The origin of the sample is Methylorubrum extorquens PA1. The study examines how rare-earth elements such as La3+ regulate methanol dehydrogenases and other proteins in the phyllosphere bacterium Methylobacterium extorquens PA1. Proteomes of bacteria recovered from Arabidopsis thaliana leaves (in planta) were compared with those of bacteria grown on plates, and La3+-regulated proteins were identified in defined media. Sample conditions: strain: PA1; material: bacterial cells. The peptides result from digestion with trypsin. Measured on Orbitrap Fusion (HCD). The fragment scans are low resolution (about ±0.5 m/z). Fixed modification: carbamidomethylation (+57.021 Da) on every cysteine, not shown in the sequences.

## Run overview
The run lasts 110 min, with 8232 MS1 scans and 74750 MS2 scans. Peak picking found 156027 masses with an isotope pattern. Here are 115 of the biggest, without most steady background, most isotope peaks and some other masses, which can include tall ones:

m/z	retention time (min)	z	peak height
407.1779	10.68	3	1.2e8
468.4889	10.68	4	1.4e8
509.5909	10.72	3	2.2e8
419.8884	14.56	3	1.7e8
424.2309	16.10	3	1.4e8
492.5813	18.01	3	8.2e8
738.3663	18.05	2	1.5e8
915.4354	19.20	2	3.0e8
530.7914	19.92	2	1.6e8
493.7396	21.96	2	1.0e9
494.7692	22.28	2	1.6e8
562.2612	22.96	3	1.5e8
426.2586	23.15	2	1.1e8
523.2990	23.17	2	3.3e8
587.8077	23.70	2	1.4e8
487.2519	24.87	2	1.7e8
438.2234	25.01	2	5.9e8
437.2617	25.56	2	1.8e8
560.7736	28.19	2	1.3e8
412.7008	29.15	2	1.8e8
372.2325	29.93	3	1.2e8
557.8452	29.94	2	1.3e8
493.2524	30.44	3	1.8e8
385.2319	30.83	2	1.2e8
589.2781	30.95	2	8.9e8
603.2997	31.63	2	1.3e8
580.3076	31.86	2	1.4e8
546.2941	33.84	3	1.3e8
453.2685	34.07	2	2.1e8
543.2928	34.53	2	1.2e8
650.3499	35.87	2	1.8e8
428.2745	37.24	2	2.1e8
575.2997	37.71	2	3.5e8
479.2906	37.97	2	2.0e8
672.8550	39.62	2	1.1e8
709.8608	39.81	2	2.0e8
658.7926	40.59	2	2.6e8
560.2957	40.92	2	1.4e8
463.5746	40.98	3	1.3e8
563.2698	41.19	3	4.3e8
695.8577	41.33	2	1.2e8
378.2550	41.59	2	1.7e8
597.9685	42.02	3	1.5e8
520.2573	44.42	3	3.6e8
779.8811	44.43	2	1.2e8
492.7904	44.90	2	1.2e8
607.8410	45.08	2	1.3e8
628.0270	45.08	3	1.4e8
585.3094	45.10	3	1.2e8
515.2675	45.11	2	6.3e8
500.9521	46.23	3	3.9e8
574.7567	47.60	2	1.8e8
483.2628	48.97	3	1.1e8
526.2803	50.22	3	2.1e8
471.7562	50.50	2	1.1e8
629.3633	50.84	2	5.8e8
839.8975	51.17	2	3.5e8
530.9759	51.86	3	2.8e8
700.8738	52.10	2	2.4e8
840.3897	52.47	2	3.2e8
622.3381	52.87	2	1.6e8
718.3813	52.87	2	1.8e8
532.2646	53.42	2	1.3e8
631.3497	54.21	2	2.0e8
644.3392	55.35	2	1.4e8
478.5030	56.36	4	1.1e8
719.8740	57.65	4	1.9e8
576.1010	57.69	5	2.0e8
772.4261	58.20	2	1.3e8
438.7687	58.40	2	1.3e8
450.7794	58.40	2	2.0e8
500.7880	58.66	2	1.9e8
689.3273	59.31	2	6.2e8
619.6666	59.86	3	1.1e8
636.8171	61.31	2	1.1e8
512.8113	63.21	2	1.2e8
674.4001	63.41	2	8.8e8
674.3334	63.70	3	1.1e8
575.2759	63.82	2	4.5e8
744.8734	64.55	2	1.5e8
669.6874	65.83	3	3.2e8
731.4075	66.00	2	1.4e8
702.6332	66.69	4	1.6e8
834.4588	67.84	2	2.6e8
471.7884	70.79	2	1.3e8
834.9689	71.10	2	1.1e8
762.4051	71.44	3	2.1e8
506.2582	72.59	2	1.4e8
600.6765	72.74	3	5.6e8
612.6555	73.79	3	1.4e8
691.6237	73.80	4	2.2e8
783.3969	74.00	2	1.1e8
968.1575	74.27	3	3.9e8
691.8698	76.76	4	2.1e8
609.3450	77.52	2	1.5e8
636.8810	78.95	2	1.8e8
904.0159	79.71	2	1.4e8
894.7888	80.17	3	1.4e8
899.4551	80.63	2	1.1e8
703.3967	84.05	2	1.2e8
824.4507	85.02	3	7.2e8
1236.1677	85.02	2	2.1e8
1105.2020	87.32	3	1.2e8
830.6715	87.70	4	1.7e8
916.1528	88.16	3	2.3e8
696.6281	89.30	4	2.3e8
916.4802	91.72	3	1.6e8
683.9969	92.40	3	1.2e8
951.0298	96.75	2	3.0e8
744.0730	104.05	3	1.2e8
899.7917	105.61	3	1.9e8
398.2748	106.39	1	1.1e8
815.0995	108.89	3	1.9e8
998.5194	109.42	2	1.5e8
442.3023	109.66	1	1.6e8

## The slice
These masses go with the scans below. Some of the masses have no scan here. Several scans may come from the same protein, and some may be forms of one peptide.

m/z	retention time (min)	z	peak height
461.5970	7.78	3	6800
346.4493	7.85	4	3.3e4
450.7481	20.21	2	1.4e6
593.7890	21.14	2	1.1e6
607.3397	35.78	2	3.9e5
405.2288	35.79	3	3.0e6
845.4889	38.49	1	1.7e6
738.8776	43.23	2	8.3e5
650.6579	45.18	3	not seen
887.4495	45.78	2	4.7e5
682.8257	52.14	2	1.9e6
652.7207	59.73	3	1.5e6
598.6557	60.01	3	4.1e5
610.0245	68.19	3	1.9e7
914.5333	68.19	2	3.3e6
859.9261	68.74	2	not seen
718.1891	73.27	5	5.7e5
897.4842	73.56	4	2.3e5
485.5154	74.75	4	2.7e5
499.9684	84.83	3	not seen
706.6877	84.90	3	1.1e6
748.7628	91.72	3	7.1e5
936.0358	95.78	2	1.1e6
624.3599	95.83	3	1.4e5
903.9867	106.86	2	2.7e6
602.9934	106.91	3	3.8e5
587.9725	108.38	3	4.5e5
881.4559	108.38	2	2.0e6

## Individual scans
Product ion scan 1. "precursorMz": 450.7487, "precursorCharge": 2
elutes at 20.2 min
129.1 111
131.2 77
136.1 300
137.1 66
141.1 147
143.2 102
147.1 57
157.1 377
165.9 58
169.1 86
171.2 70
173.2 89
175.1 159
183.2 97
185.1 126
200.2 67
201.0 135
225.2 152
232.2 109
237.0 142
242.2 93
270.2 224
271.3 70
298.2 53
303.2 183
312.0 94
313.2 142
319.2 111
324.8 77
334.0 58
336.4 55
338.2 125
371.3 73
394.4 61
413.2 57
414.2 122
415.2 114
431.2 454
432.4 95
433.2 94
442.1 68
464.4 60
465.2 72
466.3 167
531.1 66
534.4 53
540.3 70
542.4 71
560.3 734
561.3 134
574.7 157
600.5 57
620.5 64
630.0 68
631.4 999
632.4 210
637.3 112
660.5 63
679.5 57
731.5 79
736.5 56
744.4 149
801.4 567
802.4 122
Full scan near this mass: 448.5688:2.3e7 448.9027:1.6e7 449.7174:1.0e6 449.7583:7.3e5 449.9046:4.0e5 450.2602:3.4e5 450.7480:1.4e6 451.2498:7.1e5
Fragment ions:
129.1 a2
157.1 b2
175.1 y1
232.2 y2
242.2 a3
270.2 b3
303.2 y3
313.2 a4
414.2 y4-NH3
431.2 y4
432.4 y4 M+1
560.3 y5
561.3 y5 M+1
631.4 y6
632.4 y6 M+1
744.4 y7
801.4 y8
802.4 y8 M+1
Match: VGLAEQAGR
Est. probability: 99%
From: ABC transporter ATP-binding protein (KEC54_01415, A0AAX3WFJ8, Methylorubrum extorquens)

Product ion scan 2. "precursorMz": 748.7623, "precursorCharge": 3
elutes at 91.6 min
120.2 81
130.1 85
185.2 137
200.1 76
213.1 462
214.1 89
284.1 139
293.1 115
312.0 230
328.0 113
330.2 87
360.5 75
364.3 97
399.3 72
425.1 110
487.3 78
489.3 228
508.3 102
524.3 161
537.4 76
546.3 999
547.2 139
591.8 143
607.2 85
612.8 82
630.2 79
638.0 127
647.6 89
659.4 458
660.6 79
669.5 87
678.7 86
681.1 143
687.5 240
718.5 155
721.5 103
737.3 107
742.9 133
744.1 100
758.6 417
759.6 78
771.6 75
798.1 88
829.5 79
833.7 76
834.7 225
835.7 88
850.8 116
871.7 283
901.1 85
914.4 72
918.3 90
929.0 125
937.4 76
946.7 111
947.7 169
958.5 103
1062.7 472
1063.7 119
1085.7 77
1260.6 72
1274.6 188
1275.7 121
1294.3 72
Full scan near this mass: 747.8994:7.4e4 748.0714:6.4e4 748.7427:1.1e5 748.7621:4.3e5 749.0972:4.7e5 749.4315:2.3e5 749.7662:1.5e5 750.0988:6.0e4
Fragment ions:
330.2 y7++
489.3 y5
508.3 b5
546.3 y6
547.2 y6 M+1
591.8 y12++
638.0 b12++
659.4 y7
660.6 y7 M+1
678.7 b13-H2O++
687.5 b13++
721.5 b7
742.9 prec-H2O+++
758.6 y8
759.6 y8 M+1
871.7 y9
947.7 b9
1062.7 b10
1063.7 b10 M+1
1085.7 y11
1274.6 b12
1275.7 b12 M+1
Match: SIAHVVNILDPDVIVLGGGLSR
Est. probability: 99%
From: ROK family protein (Mchl_2600, B7L2F5, Methylorubrum extorquens)

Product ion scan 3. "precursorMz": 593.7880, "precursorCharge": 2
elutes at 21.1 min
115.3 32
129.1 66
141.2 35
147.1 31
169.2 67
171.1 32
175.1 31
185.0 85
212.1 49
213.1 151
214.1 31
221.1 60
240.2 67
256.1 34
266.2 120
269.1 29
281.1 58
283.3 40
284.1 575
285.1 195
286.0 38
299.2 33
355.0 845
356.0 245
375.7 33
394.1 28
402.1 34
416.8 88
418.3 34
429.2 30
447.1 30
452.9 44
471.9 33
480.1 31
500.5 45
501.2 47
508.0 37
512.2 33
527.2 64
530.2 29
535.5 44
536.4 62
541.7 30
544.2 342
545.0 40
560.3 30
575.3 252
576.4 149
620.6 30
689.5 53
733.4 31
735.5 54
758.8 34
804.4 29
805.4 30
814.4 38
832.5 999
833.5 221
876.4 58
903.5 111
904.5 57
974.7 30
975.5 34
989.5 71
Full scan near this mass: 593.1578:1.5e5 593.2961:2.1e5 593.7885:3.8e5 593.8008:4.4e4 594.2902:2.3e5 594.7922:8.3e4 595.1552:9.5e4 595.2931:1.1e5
Fragment ions:
175.1 y1
185.0 a2
213.1 b2
256.1 a3
266.2 b3-H2O
284.1 b3
355.0 b4
356.0 b4 M+1
416.8 y8++
418.3 y4
530.2 y5-NH3
735.5 y7
814.4 y8-H2O
832.5 y8
833.5 y8 M+1
903.5 y9
904.5 y9 M+1
974.7 y10
Match: DPAAPTSEAATR
Est. probability: 99%
From: ABC transporter ATP-binding protein (KEC54_01415, A0AAX3WFJ8, Methylorubrum extorquens)

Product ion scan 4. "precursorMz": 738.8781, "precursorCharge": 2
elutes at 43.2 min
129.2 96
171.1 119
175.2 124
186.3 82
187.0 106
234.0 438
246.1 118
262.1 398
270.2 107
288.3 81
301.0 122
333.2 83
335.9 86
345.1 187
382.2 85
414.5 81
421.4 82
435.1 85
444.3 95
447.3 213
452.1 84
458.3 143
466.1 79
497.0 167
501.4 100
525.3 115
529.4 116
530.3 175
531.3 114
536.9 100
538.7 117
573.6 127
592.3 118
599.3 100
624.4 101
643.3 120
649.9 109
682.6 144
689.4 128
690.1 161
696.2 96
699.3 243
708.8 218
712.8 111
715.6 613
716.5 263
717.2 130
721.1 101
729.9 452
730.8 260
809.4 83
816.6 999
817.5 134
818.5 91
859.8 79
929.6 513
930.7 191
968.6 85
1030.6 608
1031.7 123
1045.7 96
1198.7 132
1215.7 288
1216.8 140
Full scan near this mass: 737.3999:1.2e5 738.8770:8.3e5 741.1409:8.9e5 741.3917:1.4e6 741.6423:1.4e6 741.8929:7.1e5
Fragment ions:
175.2 y1
234.0 a2
246.1 y2
262.1 b2
447.3 b4
458.3 y4
529.4 y5
530.3 b5-H2O
643.3 b6-H2O
715.6 y7
716.5 y7 M+1
729.9 prec-H2O++
816.6 y8
817.5 y8 M+1
929.6 y9
930.7 y9 M+1
1030.6 y10
1031.7 y10 M+1
1198.7 y12-NH3
1215.7 y12
1216.8 y12 M+1
Match: CTGQTLTGEAIVAR
Est. probability: 99%
From: ROK family protein (Mchl_2600, B7L2F5, Methylorubrum extorquens)

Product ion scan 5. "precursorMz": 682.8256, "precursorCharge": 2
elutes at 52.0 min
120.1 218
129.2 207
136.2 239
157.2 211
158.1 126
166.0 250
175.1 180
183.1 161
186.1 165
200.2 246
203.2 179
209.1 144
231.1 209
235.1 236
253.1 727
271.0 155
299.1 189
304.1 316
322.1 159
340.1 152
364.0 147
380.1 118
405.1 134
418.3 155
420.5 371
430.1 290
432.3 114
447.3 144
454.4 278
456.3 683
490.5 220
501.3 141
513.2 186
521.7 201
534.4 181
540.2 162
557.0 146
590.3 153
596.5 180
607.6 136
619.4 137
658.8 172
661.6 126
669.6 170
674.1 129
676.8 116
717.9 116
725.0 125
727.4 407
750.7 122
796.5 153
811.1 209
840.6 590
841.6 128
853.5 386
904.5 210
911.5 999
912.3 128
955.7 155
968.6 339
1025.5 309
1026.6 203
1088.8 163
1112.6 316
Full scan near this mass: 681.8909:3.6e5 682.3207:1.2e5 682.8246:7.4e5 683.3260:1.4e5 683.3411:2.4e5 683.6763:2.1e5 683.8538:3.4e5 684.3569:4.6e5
Fragment ions:
120.1 F immonium
166.0 y1
235.1 y2-H2O
253.1 y2
340.1 y3
430.1 b4
454.4 y5
456.3 b9++
501.3 b5
674.1 prec-H2O++
727.4 b7
840.6 b8
841.6 b8 M+1
911.5 b9
968.6 b10
1025.5 b11
1026.6 b11 M+1
1112.6 b12
Match: DASRAPELAGGSSF
Est. probability: 99%
From: ABC transporter ATP-binding protein (KEC54_01415, A0AAX3WFJ8, Methylorubrum extorquens)

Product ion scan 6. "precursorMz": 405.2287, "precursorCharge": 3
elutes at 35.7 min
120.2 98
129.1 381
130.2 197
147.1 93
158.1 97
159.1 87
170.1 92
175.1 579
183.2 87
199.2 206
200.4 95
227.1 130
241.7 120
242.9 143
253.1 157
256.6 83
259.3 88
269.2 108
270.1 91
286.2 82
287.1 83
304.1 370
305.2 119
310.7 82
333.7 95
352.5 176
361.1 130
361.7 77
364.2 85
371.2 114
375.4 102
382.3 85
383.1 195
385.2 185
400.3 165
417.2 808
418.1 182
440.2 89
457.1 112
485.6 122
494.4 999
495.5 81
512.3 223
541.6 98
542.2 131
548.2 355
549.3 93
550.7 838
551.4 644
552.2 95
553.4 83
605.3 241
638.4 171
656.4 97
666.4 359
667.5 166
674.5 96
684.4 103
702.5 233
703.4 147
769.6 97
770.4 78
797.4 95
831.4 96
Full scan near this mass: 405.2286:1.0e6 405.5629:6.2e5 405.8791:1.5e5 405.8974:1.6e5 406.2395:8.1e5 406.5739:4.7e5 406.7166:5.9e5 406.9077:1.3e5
Fragment ions:
158.1 y1-NH3
175.1 y1
227.1 b2
256.6 b4++
286.2 y2-H2O
287.1 y2-NH3
304.1 y2
333.7 b6++
361.7 y9-H2O+++
417.2 y3
418.1 y3 M+1
494.4 y8++
512.3 b4
548.2 y4
549.3 y4 M+1
550.7 y9++
605.3 y5
666.4 b6
667.5 b6 M+1
797.4 b7
831.4 y7
Match: LLREPGMLER
Est. probability: 99%
From: PTS IIA-like nitrogen regulatory protein PtsN (ptsN, A0A1P8QU14, Methylorubrum extorquens)

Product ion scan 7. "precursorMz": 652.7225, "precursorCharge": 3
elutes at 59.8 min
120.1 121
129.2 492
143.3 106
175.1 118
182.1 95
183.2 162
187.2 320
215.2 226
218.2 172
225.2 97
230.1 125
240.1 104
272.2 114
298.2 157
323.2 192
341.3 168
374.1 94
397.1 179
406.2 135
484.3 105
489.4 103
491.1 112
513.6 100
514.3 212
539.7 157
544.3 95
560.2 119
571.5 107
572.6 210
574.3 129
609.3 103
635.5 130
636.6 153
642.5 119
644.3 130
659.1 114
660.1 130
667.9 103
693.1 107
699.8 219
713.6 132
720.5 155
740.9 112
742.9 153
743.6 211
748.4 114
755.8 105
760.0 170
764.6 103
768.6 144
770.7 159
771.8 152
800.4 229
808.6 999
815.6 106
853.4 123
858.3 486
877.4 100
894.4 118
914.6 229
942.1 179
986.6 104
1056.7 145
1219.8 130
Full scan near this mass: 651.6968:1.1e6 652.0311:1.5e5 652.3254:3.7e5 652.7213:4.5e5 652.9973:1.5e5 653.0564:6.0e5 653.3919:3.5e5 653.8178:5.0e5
Fragment ions:
129.2 y1-H2O
218.2 y2
225.2 b2-NH3
341.3 b3
571.5 b11++
572.6 y5 or y16+++
635.5 b12++
660.1 y12++
693.1 b13++
720.5 b7-NH3
760.0 y14++
808.6 y15++
815.6 y7
858.3 y16++
914.6 y17++
1056.7 y10
1219.8 y11
Match: KIVPEAVYAGIKDQIIAK
Est. probability: 99%
From: Helix-hairpin-helix domain-containing protein (KEC54_14150, A0A1P8QU88, Methylorubrum extorquens)

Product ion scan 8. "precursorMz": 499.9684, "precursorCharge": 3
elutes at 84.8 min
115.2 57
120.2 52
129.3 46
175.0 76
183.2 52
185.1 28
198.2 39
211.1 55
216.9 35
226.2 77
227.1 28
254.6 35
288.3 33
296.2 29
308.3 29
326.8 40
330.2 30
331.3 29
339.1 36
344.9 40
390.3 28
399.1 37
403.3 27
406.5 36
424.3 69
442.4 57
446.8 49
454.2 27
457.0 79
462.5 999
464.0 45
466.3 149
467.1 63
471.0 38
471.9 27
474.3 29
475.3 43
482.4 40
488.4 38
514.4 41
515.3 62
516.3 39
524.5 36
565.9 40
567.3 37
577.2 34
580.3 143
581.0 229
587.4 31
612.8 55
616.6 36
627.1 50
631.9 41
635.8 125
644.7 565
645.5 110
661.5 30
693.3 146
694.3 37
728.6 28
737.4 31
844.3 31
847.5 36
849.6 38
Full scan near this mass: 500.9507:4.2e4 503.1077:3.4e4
Fragment ions:
175.0 y1
183.2 a2
211.1 b2
339.1 b3
462.5 y12+++
466.3 y8++
515.3 y5
567.3 b5
580.3 y10++
635.8 y11-NH3++ or y11-H2O++
644.7 y11++
645.5 y6-NH3
693.3 y12++
Match: LPQLDRLFGLVAR
Est. probability: 99%
From: PTS IIA-like nitrogen regulatory protein PtsN (ptsN, A0A1P8QU14, Methylorubrum extorquens)

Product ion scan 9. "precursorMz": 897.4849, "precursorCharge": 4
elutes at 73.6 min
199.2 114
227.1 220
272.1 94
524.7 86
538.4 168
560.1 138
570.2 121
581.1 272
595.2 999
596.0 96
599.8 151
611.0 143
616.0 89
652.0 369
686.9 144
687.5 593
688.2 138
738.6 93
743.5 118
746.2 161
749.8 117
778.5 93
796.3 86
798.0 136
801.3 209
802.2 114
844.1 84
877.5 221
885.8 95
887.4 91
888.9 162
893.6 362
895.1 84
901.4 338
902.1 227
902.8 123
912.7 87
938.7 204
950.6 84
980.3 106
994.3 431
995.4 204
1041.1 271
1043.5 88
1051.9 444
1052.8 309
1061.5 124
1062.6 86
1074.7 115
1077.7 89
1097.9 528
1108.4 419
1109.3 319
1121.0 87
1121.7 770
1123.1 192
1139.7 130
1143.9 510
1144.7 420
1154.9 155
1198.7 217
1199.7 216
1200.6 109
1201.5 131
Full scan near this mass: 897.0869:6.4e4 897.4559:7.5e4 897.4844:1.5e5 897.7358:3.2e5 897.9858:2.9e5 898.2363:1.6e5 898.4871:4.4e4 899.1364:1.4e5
Fragment ions:
199.2 a2
227.1 b2
272.1 y2
595.2 b12++ or y17-H2O+++
599.8 y11++
686.9 b14++
743.5 b15++
801.3 b16++
901.4 y17++
994.3 y19++
1051.9 y20++
1108.4 y21++
1121.0 y33+++
1143.9 y22++
1198.7 y11
Match: LIAGLDRPSAGHIALDGEPITGPHPGVGLVFQEPR
Est. probability: 90%
From: ABC transporter ATP-binding protein (KEC54_01415, A0AAX3WFJ8, Methylorubrum extorquens)

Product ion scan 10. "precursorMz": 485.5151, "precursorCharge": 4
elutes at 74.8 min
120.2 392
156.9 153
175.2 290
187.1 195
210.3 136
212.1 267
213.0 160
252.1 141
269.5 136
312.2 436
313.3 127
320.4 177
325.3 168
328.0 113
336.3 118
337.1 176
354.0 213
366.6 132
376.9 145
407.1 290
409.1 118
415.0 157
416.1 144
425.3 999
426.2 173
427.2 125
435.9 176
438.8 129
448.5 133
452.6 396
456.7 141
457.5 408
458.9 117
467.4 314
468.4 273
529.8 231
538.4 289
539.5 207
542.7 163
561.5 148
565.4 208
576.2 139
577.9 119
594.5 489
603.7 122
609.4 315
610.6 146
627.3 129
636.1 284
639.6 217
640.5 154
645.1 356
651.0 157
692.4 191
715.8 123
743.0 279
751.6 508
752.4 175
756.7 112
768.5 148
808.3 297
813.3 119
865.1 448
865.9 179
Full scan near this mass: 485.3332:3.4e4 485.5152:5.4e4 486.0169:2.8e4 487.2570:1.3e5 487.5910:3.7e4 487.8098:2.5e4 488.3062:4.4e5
Fragment ions:
120.2 F immonium
175.2 y1
312.2 y2
320.4 y5++
325.3 b3
425.3 y3
426.2 y3 M+1
538.4 y4
565.4 y9++
609.4 y15+++
651.0 b11++
751.6 y12++
768.5 y6
808.3 y13++
865.1 y14++
Match: LPNLSERDVFETLLHR
Est. probability: 99%
From: PTS IIA-like nitrogen regulatory protein PtsN (ptsN, A0A1P8QU14, Methylorubrum extorquens)

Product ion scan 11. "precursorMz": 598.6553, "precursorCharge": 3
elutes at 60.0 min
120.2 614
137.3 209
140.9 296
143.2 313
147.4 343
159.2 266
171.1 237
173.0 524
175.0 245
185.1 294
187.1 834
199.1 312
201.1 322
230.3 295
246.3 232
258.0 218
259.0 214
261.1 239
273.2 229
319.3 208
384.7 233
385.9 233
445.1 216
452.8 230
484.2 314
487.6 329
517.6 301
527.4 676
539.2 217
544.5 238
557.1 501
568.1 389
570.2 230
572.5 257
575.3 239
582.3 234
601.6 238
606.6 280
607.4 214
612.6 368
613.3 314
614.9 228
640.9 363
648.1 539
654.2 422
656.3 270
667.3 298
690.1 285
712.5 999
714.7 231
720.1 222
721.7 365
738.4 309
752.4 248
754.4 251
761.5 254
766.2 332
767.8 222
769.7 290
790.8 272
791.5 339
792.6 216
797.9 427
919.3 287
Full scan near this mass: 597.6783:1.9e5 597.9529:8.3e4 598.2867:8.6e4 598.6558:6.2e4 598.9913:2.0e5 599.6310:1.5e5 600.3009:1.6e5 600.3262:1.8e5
Fragment ions: nothing assigned
Match: unknown

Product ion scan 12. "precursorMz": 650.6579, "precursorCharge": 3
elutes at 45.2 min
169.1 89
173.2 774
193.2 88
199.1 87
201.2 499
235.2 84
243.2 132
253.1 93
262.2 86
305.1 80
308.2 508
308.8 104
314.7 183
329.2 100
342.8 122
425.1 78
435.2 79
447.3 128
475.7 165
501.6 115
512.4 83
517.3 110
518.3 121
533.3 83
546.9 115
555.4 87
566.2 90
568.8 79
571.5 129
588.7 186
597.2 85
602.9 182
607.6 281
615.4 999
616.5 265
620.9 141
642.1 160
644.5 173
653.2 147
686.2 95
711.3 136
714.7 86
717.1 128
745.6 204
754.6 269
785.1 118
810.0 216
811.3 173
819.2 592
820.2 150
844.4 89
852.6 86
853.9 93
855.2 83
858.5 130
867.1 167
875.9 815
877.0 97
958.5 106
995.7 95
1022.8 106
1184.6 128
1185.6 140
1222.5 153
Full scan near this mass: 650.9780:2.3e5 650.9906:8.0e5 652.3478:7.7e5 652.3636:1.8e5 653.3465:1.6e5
Fragment ions:
173.2 a2
201.2 b2
262.2 y2
308.2 y6++
425.1 b4-H2O
447.3 y4
518.3 y5
602.9 b11-H2O++
615.4 y6
616.5 y6 M+1
717.1 b13++
754.6 y14++
819.2 y15++
875.9 y16++
958.5 y9
1184.6 y11
1222.5 b11
Match: SLIEADHPETELPAGQSR
Est. probability: 99%
From: Helix-turn-helix transcriptional regulator (KEC54_08155, A0AAX3WJA6, Methylorubrum extorquens)

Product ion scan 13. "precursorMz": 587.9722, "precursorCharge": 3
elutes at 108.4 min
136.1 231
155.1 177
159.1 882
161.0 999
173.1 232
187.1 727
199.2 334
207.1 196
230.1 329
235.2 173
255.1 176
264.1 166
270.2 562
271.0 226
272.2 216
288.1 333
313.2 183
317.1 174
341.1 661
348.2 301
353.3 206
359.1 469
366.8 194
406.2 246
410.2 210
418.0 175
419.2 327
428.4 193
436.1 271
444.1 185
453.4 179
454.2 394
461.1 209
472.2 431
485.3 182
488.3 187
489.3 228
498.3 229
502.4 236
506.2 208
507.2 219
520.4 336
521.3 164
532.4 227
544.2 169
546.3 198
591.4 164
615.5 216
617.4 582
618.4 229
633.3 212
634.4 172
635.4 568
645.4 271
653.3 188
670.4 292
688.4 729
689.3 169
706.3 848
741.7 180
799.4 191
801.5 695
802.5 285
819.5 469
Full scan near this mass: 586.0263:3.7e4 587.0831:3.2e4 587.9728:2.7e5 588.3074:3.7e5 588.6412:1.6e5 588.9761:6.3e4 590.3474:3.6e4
Fragment ions:
136.1 Y immonium
159.1 a2
161.0 y2
187.1 b2
288.1 b3
341.1 b4-H2O
359.1 b4
454.2 b5-H2O
472.2 b5
502.4 b10++
635.4 b6
645.4 y7
706.3 b7
801.5 b16++
819.5 b8
Match: DATALYALLANGPTTQAA
Est. probability: 99%
From: PTS IIA-like nitrogen regulatory protein PtsN (ptsN, A0A1P8QU14, Methylorubrum extorquens)

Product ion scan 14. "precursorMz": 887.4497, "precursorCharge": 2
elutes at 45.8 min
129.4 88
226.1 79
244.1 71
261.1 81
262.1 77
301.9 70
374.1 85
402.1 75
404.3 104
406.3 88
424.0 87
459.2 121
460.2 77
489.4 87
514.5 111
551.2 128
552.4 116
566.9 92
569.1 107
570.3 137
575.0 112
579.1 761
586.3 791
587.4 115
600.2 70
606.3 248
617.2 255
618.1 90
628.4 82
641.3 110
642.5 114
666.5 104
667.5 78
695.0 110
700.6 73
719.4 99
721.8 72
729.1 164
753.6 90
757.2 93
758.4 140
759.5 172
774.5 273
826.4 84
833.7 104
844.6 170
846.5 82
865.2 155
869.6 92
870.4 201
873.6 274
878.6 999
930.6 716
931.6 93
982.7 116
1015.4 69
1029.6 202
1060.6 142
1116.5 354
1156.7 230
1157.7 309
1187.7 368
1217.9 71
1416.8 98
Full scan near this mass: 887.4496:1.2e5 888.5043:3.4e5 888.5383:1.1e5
Fragment ions:
244.1 y2-H2O
459.2 b5
489.4 y5
570.3 b6-NH3
586.3 y6
587.4 b6
641.3 b7-NH3
759.5 y16++
774.5 y8
844.6 b9
873.6 y9
878.6 prec-H2O++
930.6 y10
931.6 y10 M+1
1029.6 y11
1116.5 y12
1187.7 y13
1416.8 y15
Match: QAGTTQASVGVGMPGAVSR
Est. probability: 99%
From: a variant or close relative of ROK family protein (Mchl_2600, B7L2F5, Methylorubrum extorquens)

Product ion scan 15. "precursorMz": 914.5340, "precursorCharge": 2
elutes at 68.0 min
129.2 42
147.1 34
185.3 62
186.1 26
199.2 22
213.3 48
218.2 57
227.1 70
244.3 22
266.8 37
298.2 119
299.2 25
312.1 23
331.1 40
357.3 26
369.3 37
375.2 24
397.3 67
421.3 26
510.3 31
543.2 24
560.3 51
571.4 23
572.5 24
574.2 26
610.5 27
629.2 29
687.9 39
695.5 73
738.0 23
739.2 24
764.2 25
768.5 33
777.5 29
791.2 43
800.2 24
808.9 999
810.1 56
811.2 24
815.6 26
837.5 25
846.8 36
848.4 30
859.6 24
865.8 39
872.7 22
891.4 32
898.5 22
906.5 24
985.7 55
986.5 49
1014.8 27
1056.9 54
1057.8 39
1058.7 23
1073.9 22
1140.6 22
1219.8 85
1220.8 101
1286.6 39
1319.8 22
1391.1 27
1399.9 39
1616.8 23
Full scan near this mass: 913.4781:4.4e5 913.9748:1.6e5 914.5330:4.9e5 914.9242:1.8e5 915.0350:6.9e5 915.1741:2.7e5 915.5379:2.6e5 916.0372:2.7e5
Compared with scan 7, this peptide measures about 128.09 Da lighter. Recurring here: that scan's y2, y7, y10, y11 and y15++. Moved by the same mass, divided by the ion's charge: scan 7's b3 to 213.3 (b2 here), y14++ to 695.5 (y13++ here).
Fragment ions:
129.2 y1-H2O
147.1 y1
185.3 a2
213.3 b2
218.2 y2
421.3 b4-H2O
510.3 b5
572.5 y5
610.5 y11++
695.5 y13++
808.9 y15++
815.6 y7
872.7 a9
985.7 y9
1056.9 y10
1057.8 y10 M+1
1219.8 y11
Match: IVPEAVYAGIKDQIIAK
Est. probability: 99%
From: Helix-hairpin-helix domain-containing protein (KEC54_14150, A0A1P8QU88, Methylorubrum extorquens)

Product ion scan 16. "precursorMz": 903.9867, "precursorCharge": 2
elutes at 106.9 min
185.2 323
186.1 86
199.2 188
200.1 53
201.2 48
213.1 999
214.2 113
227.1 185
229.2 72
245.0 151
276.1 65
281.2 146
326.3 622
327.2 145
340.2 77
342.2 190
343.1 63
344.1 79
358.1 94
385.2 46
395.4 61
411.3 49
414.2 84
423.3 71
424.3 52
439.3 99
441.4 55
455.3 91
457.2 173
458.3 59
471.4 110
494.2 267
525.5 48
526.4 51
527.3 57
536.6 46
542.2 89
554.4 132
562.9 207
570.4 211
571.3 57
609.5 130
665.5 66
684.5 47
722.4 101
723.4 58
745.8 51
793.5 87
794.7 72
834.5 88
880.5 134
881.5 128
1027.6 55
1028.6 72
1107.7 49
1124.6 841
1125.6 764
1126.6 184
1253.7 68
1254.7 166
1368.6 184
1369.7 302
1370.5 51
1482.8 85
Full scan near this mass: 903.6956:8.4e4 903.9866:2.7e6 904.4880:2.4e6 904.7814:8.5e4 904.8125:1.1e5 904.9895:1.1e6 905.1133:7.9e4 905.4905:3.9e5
Fragment ions:
185.2 a2
213.1 b2
276.1 y2
326.3 b3
411.3 a4
423.3 y3
439.3 b4
494.2 y4
526.4 a5
554.4 b5
562.9 y10++
609.5 y5
665.5 b6-H2O
722.4 y6
723.4 y6 M+1
793.5 y7
880.5 y8
1027.6 y9
1107.7 y10-NH3
1124.6 y10
1253.7 y11
1368.6 y12
Match: VLLLDEPFSALDAFTR
Est. probability: 99%
From: ABC transporter ATP-binding protein (KEC54_01415, A0AAX3WFJ8, Methylorubrum extorquens)

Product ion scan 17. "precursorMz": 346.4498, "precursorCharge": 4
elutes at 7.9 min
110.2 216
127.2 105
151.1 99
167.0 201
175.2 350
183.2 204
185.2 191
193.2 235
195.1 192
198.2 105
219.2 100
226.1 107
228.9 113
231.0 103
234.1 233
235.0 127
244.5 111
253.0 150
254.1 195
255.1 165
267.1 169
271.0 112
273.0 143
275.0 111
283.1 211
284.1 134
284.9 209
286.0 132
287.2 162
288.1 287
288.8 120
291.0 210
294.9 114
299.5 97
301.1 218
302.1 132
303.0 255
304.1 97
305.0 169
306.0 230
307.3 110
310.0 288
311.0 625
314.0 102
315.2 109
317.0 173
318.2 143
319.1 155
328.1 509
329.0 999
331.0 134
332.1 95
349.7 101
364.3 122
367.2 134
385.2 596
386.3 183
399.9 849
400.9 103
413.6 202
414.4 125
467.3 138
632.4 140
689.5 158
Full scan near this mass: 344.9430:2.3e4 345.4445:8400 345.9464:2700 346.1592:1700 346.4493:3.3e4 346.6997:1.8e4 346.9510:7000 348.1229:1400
Fragment ions:
110.2 H immonium
175.2 y1
267.1 b3-H2O
288.1 y2
385.2 y3
386.3 y3 M+1
413.6 b8++
632.4 b6
Match: AGRPLHGHATPIR
Est. probability: 85%
From: Aminodeoxychorismate/anthranilate synthase component II (KEC54_22025, A0AAX3WC43, Methylorubrum extorquens)

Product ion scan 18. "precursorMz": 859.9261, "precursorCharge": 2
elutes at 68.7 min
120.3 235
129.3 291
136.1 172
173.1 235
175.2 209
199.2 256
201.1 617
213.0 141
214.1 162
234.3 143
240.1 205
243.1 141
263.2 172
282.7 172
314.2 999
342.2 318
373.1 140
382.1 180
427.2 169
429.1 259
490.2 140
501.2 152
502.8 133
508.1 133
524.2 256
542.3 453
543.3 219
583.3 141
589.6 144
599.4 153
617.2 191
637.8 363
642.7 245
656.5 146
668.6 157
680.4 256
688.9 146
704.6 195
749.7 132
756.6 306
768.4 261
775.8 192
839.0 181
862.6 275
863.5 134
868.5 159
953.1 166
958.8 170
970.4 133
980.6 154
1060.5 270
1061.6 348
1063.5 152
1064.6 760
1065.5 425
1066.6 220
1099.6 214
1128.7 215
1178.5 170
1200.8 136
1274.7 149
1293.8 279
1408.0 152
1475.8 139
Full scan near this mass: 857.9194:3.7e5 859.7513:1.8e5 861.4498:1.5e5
Fragment ions:
173.1 a2
175.2 y1
201.1 b2
314.2 b3
427.2 b4
542.3 b5
543.3 b5 M+1
589.6 y11++
862.6 y8
863.5 y8 M+1
1064.6 y10
1065.5 y10 M+1
Match: AELIDIN(deam)SASAEELSR
Est. probability: 75%
From: Helix-hairpin-helix domain-containing protein (KEC54_14150, A0A1P8QU88, Methylorubrum extorquens), if the peptide is right

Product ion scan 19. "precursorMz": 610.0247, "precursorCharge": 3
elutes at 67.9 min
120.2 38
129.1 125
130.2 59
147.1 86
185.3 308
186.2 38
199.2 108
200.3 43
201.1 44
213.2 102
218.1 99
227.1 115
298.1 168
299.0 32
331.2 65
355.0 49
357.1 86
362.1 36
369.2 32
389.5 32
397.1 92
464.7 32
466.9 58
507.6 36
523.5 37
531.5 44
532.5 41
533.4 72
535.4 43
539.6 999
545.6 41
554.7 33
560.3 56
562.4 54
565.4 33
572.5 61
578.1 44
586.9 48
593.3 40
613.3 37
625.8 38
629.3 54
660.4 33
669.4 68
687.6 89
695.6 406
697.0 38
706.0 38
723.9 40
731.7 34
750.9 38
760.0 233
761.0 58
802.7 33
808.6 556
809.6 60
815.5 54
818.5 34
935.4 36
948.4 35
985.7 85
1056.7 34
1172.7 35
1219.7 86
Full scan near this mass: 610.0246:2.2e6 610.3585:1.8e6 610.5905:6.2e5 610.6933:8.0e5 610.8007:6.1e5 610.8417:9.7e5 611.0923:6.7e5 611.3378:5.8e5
Same neutral mass as scan 15, at another charge and at about the same time. The peaks in common include that scan's y2, y5, y7, y9, y10, y11, y13++ and y15++.
Fragment ions:
129.1 y1-H2O
147.1 y1
185.3 a2
213.2 b2
218.1 y2
331.2 y3
464.7 y8++
539.6 y15+++
572.5 y5
669.4 y6-H2O
687.6 y6
695.6 y13++
760.0 y14++
808.6 y15++
815.5 y7
985.7 y9
1056.7 y10
1219.7 y11
Match: IVPEAVYAGIKDQIIAK
Est. probability: 99%
From: Helix-hairpin-helix domain-containing protein (KEC54_14150, A0A1P8QU88, Methylorubrum extorquens)

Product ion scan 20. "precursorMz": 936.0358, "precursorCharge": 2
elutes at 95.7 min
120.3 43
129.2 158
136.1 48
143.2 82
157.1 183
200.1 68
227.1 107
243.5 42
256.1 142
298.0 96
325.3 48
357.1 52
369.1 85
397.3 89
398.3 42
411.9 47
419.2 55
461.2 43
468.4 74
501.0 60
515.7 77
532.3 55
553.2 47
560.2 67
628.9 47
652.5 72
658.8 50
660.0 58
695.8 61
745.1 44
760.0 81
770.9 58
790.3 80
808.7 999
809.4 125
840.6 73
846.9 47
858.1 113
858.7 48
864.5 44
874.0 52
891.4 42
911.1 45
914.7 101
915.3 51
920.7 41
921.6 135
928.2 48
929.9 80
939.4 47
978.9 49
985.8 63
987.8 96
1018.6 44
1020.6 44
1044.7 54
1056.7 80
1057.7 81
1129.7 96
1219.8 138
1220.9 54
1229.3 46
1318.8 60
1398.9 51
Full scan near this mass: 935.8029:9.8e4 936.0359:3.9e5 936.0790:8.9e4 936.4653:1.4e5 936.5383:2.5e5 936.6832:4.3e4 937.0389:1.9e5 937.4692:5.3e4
Relative to scan 15, this peptide measures about 43.00 Da heavier. Recurring here: that scan's y11 and y15++. Shifted by that mass: that scan's b2 to 256.1, b5 to 553.2.
Fragment ions:
129.2 a1 or y1-H2O
136.1 Y immonium
157.1 b1
200.1 y2-H2O
256.1 b2
325.3 a3
553.2 b5
652.5 b6
660.0 y12++
760.0 y14++
808.7 y15++
858.1 y16++
1219.8 y11
1220.9 y11 M+1
1318.8 y12
Match: (carb)-IVPEAVYAGIKDQIIAK
Est. probability: 90%
From: Helix-hairpin-helix domain-containing protein (KEC54_14150, A0A1P8QU88, Methylorubrum extorquens)

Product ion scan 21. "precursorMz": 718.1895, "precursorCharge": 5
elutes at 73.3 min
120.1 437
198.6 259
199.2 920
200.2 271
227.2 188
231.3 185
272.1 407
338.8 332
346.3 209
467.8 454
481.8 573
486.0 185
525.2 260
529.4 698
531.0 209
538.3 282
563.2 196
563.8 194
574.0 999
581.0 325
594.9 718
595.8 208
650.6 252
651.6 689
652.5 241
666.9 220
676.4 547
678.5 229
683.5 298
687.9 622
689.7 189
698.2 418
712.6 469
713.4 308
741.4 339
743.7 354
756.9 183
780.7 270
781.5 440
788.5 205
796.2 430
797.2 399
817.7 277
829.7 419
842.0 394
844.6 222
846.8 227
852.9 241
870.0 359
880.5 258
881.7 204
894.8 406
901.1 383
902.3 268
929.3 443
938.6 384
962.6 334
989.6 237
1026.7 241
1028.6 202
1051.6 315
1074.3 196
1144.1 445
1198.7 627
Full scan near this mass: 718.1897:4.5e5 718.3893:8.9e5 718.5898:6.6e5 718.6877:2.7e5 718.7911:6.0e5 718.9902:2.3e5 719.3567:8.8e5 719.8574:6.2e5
Same neutral mass as scan 9, at another charge and at about the same time. Recurring here: that scan's b2, b15++, y2, y11 and y17++.
Fragment ions:
120.1 F immonium
199.2 a2
227.2 b2
272.1 y2
338.8 y5++
529.4 y4
594.9 b12++
651.6 b13++
676.4 y5
743.7 b15++
796.2 y15++
829.7 b17++
901.1 y17++
1026.7 y9-H2O
1051.6 b11 or y20++
1198.7 y11
Match: LIAGLDRPSAGHIALDGEPITGPHPGVGLVFQEPR
Est. probability: 90%
From: ABC transporter ATP-binding protein (KEC54_01415, A0AAX3WFJ8, Methylorubrum extorquens)

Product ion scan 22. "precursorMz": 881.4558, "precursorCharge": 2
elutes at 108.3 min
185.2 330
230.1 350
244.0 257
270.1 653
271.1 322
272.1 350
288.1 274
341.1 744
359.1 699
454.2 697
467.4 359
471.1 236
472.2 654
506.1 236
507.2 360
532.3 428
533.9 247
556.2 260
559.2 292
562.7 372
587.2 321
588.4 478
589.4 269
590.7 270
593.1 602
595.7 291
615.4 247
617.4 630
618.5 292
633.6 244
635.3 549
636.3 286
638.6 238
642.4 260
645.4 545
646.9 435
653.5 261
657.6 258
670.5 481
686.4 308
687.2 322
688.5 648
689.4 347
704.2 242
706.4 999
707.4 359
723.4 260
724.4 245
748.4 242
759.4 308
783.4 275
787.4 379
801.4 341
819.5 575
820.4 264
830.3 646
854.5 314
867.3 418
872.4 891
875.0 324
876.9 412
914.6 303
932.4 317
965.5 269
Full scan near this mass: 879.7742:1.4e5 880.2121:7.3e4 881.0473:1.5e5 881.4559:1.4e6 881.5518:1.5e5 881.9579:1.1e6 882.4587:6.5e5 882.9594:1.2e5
The same neutral mass as scan 13, at another charge and at about the same time. Shared peaks include scan 13's b3, b4, b5, b6, b7, b8 and y7.
Fragment ions:
270.1 b3-H2O
288.1 b3
341.1 b4-H2O
359.1 b4
454.2 b5-H2O
472.2 b5
588.4 y6
635.3 b6
636.3 b6 M+1
645.4 y7
706.4 b7
707.4 b7 M+1
759.4 y8
801.4 b8-H2O
819.5 b8
820.4 b8 M+1
830.3 y9
872.4 prec-H2O++
Match: DATALYALLANGPTTQAA
Est. probability: 99%
From: PTS IIA-like nitrogen regulatory protein PtsN (ptsN, A0A1P8QU14, Methylorubrum extorquens)

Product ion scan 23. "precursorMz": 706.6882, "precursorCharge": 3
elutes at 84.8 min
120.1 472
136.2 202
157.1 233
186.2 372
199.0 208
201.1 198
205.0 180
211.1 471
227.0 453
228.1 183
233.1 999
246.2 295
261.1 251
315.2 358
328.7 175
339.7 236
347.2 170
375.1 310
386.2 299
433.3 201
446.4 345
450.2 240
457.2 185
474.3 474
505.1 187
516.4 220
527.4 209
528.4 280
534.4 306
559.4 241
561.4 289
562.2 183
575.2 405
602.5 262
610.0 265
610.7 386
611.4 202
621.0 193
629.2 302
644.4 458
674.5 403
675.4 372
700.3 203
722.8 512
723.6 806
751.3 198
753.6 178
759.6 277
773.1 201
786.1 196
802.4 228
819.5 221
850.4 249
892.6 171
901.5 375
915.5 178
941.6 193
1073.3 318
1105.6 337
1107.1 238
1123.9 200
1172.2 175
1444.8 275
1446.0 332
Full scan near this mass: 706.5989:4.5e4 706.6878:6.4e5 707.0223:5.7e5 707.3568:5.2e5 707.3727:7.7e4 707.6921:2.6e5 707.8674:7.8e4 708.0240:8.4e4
Fragment ions: nothing assigned
Match: none found

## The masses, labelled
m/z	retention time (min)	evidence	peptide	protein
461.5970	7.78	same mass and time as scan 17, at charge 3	AGRPLHGHATPIR	Aminodeoxychorismate/anthranilate synthase component II (A0AAX3WC43)
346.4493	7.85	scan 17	AGRPLHGHATPIR	Aminodeoxychorismate/anthranilate synthase component II (A0AAX3WC43)
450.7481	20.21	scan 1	VGLAEQAGR	ABC transporter ATP-binding protein (A0AAX3WFJ8)
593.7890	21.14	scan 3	DPAAPTSEAATR	ABC transporter ATP-binding protein (A0AAX3WFJ8)
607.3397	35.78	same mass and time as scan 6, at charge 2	LLREPGMLER	ptsN
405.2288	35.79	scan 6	LLREPGMLER	ptsN
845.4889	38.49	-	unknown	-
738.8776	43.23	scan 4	CTGQTLTGEAIVAR	ROK family protein (B7L2F5)
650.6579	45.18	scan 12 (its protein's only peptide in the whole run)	SLIEADHPETELPAGQSR	Helix-turn-helix transcriptional regulator (A0AAX3WJA6) (rests on one peptide)
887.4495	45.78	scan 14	QAGTTQASVGVGMPGAVSR	a variant or close relative of ROK family protein (B7L2F5)
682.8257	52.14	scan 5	DASRAPELAGGSSF	ABC transporter ATP-binding protein (A0AAX3WFJ8)
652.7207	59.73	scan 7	KIVPEAVYAGIKDQIIAK	Helix-hairpin-helix domain-containing protein (A0A1P8QU88)
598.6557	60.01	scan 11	unknown	-
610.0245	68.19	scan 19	IVPEAVYAGIKDQIIAK	Helix-hairpin-helix domain-containing protein (A0A1P8QU88)
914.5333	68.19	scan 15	IVPEAVYAGIKDQIIAK	Helix-hairpin-helix domain-containing protein (A0A1P8QU88)
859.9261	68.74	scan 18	AELIDIN(deam)SASAEELSR (uncertain)	Helix-hairpin-helix domain-containing protein (A0A1P8QU88), if the peptide is right
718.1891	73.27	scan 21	LIAGLDRPSAGHIALDGEPITGPHPGVGLVFQEPR	ABC transporter ATP-binding protein (A0AAX3WFJ8)
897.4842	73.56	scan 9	LIAGLDRPSAGHIALDGEPITGPHPGVGLVFQEPR	ABC transporter ATP-binding protein (A0AAX3WFJ8)
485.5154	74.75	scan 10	LPNLSERDVFETLLHR	ptsN
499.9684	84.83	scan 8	LPQLDRLFGLVAR	ptsN
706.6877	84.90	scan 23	unknown	-
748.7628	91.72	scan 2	SIAHVVNILDPDVIVLGGGLSR	ROK family protein (B7L2F5)
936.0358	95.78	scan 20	(carb)-IVPEAVYAGIKDQIIAK	Helix-hairpin-helix domain-containing protein (A0A1P8QU88)
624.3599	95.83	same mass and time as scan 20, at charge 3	(carb)-IVPEAVYAGIKDQIIAK	Helix-hairpin-helix domain-containing protein (A0A1P8QU88)
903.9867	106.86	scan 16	VLLLDEPFSALDAFTR	ABC transporter ATP-binding protein (A0AAX3WFJ8)
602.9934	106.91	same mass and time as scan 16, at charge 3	VLLLDEPFSALDAFTR	ABC transporter ATP-binding protein (A0AAX3WFJ8)
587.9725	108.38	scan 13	DATALYALLANGPTTQAA	ptsN
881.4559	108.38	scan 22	DATALYALLANGPTTQAA	ptsN

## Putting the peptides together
- Scans 1, 3, 5, 9, 16 and 21: 5 peptides of ABC transporter ATP-binding protein (KEC54_01415, A0AAX3WFJ8, Methylorubrum extorquens). These scans cover residues 47-81, 115-123, 148-163, 221-232 and 246-259 of its 259 residues.
- Scans 2, 4 and 14: 3 peptides of ROK family protein (Mchl_2600, B7L2F5, Methylorubrum extorquens) or of its close relatives.
- Scans 6, 8, 10, 13 and 22: 4 peptides of PTS IIA-like nitrogen regulatory protein PtsN (ptsN, A0A1P8QU14, Methylorubrum extorquens). These scans cover residues 36-51, 70-82, 123-132 and 138-155 of its 155 residues.
- Scans 7, 15, 19 and 20: 2 peptides of Helix-hairpin-helix domain-containing protein (KEC54_14150, A0A1P8QU88, Methylorubrum extorquens). These scans cover residues 102-119 of its 121 residues. Scan 18 may belong here too.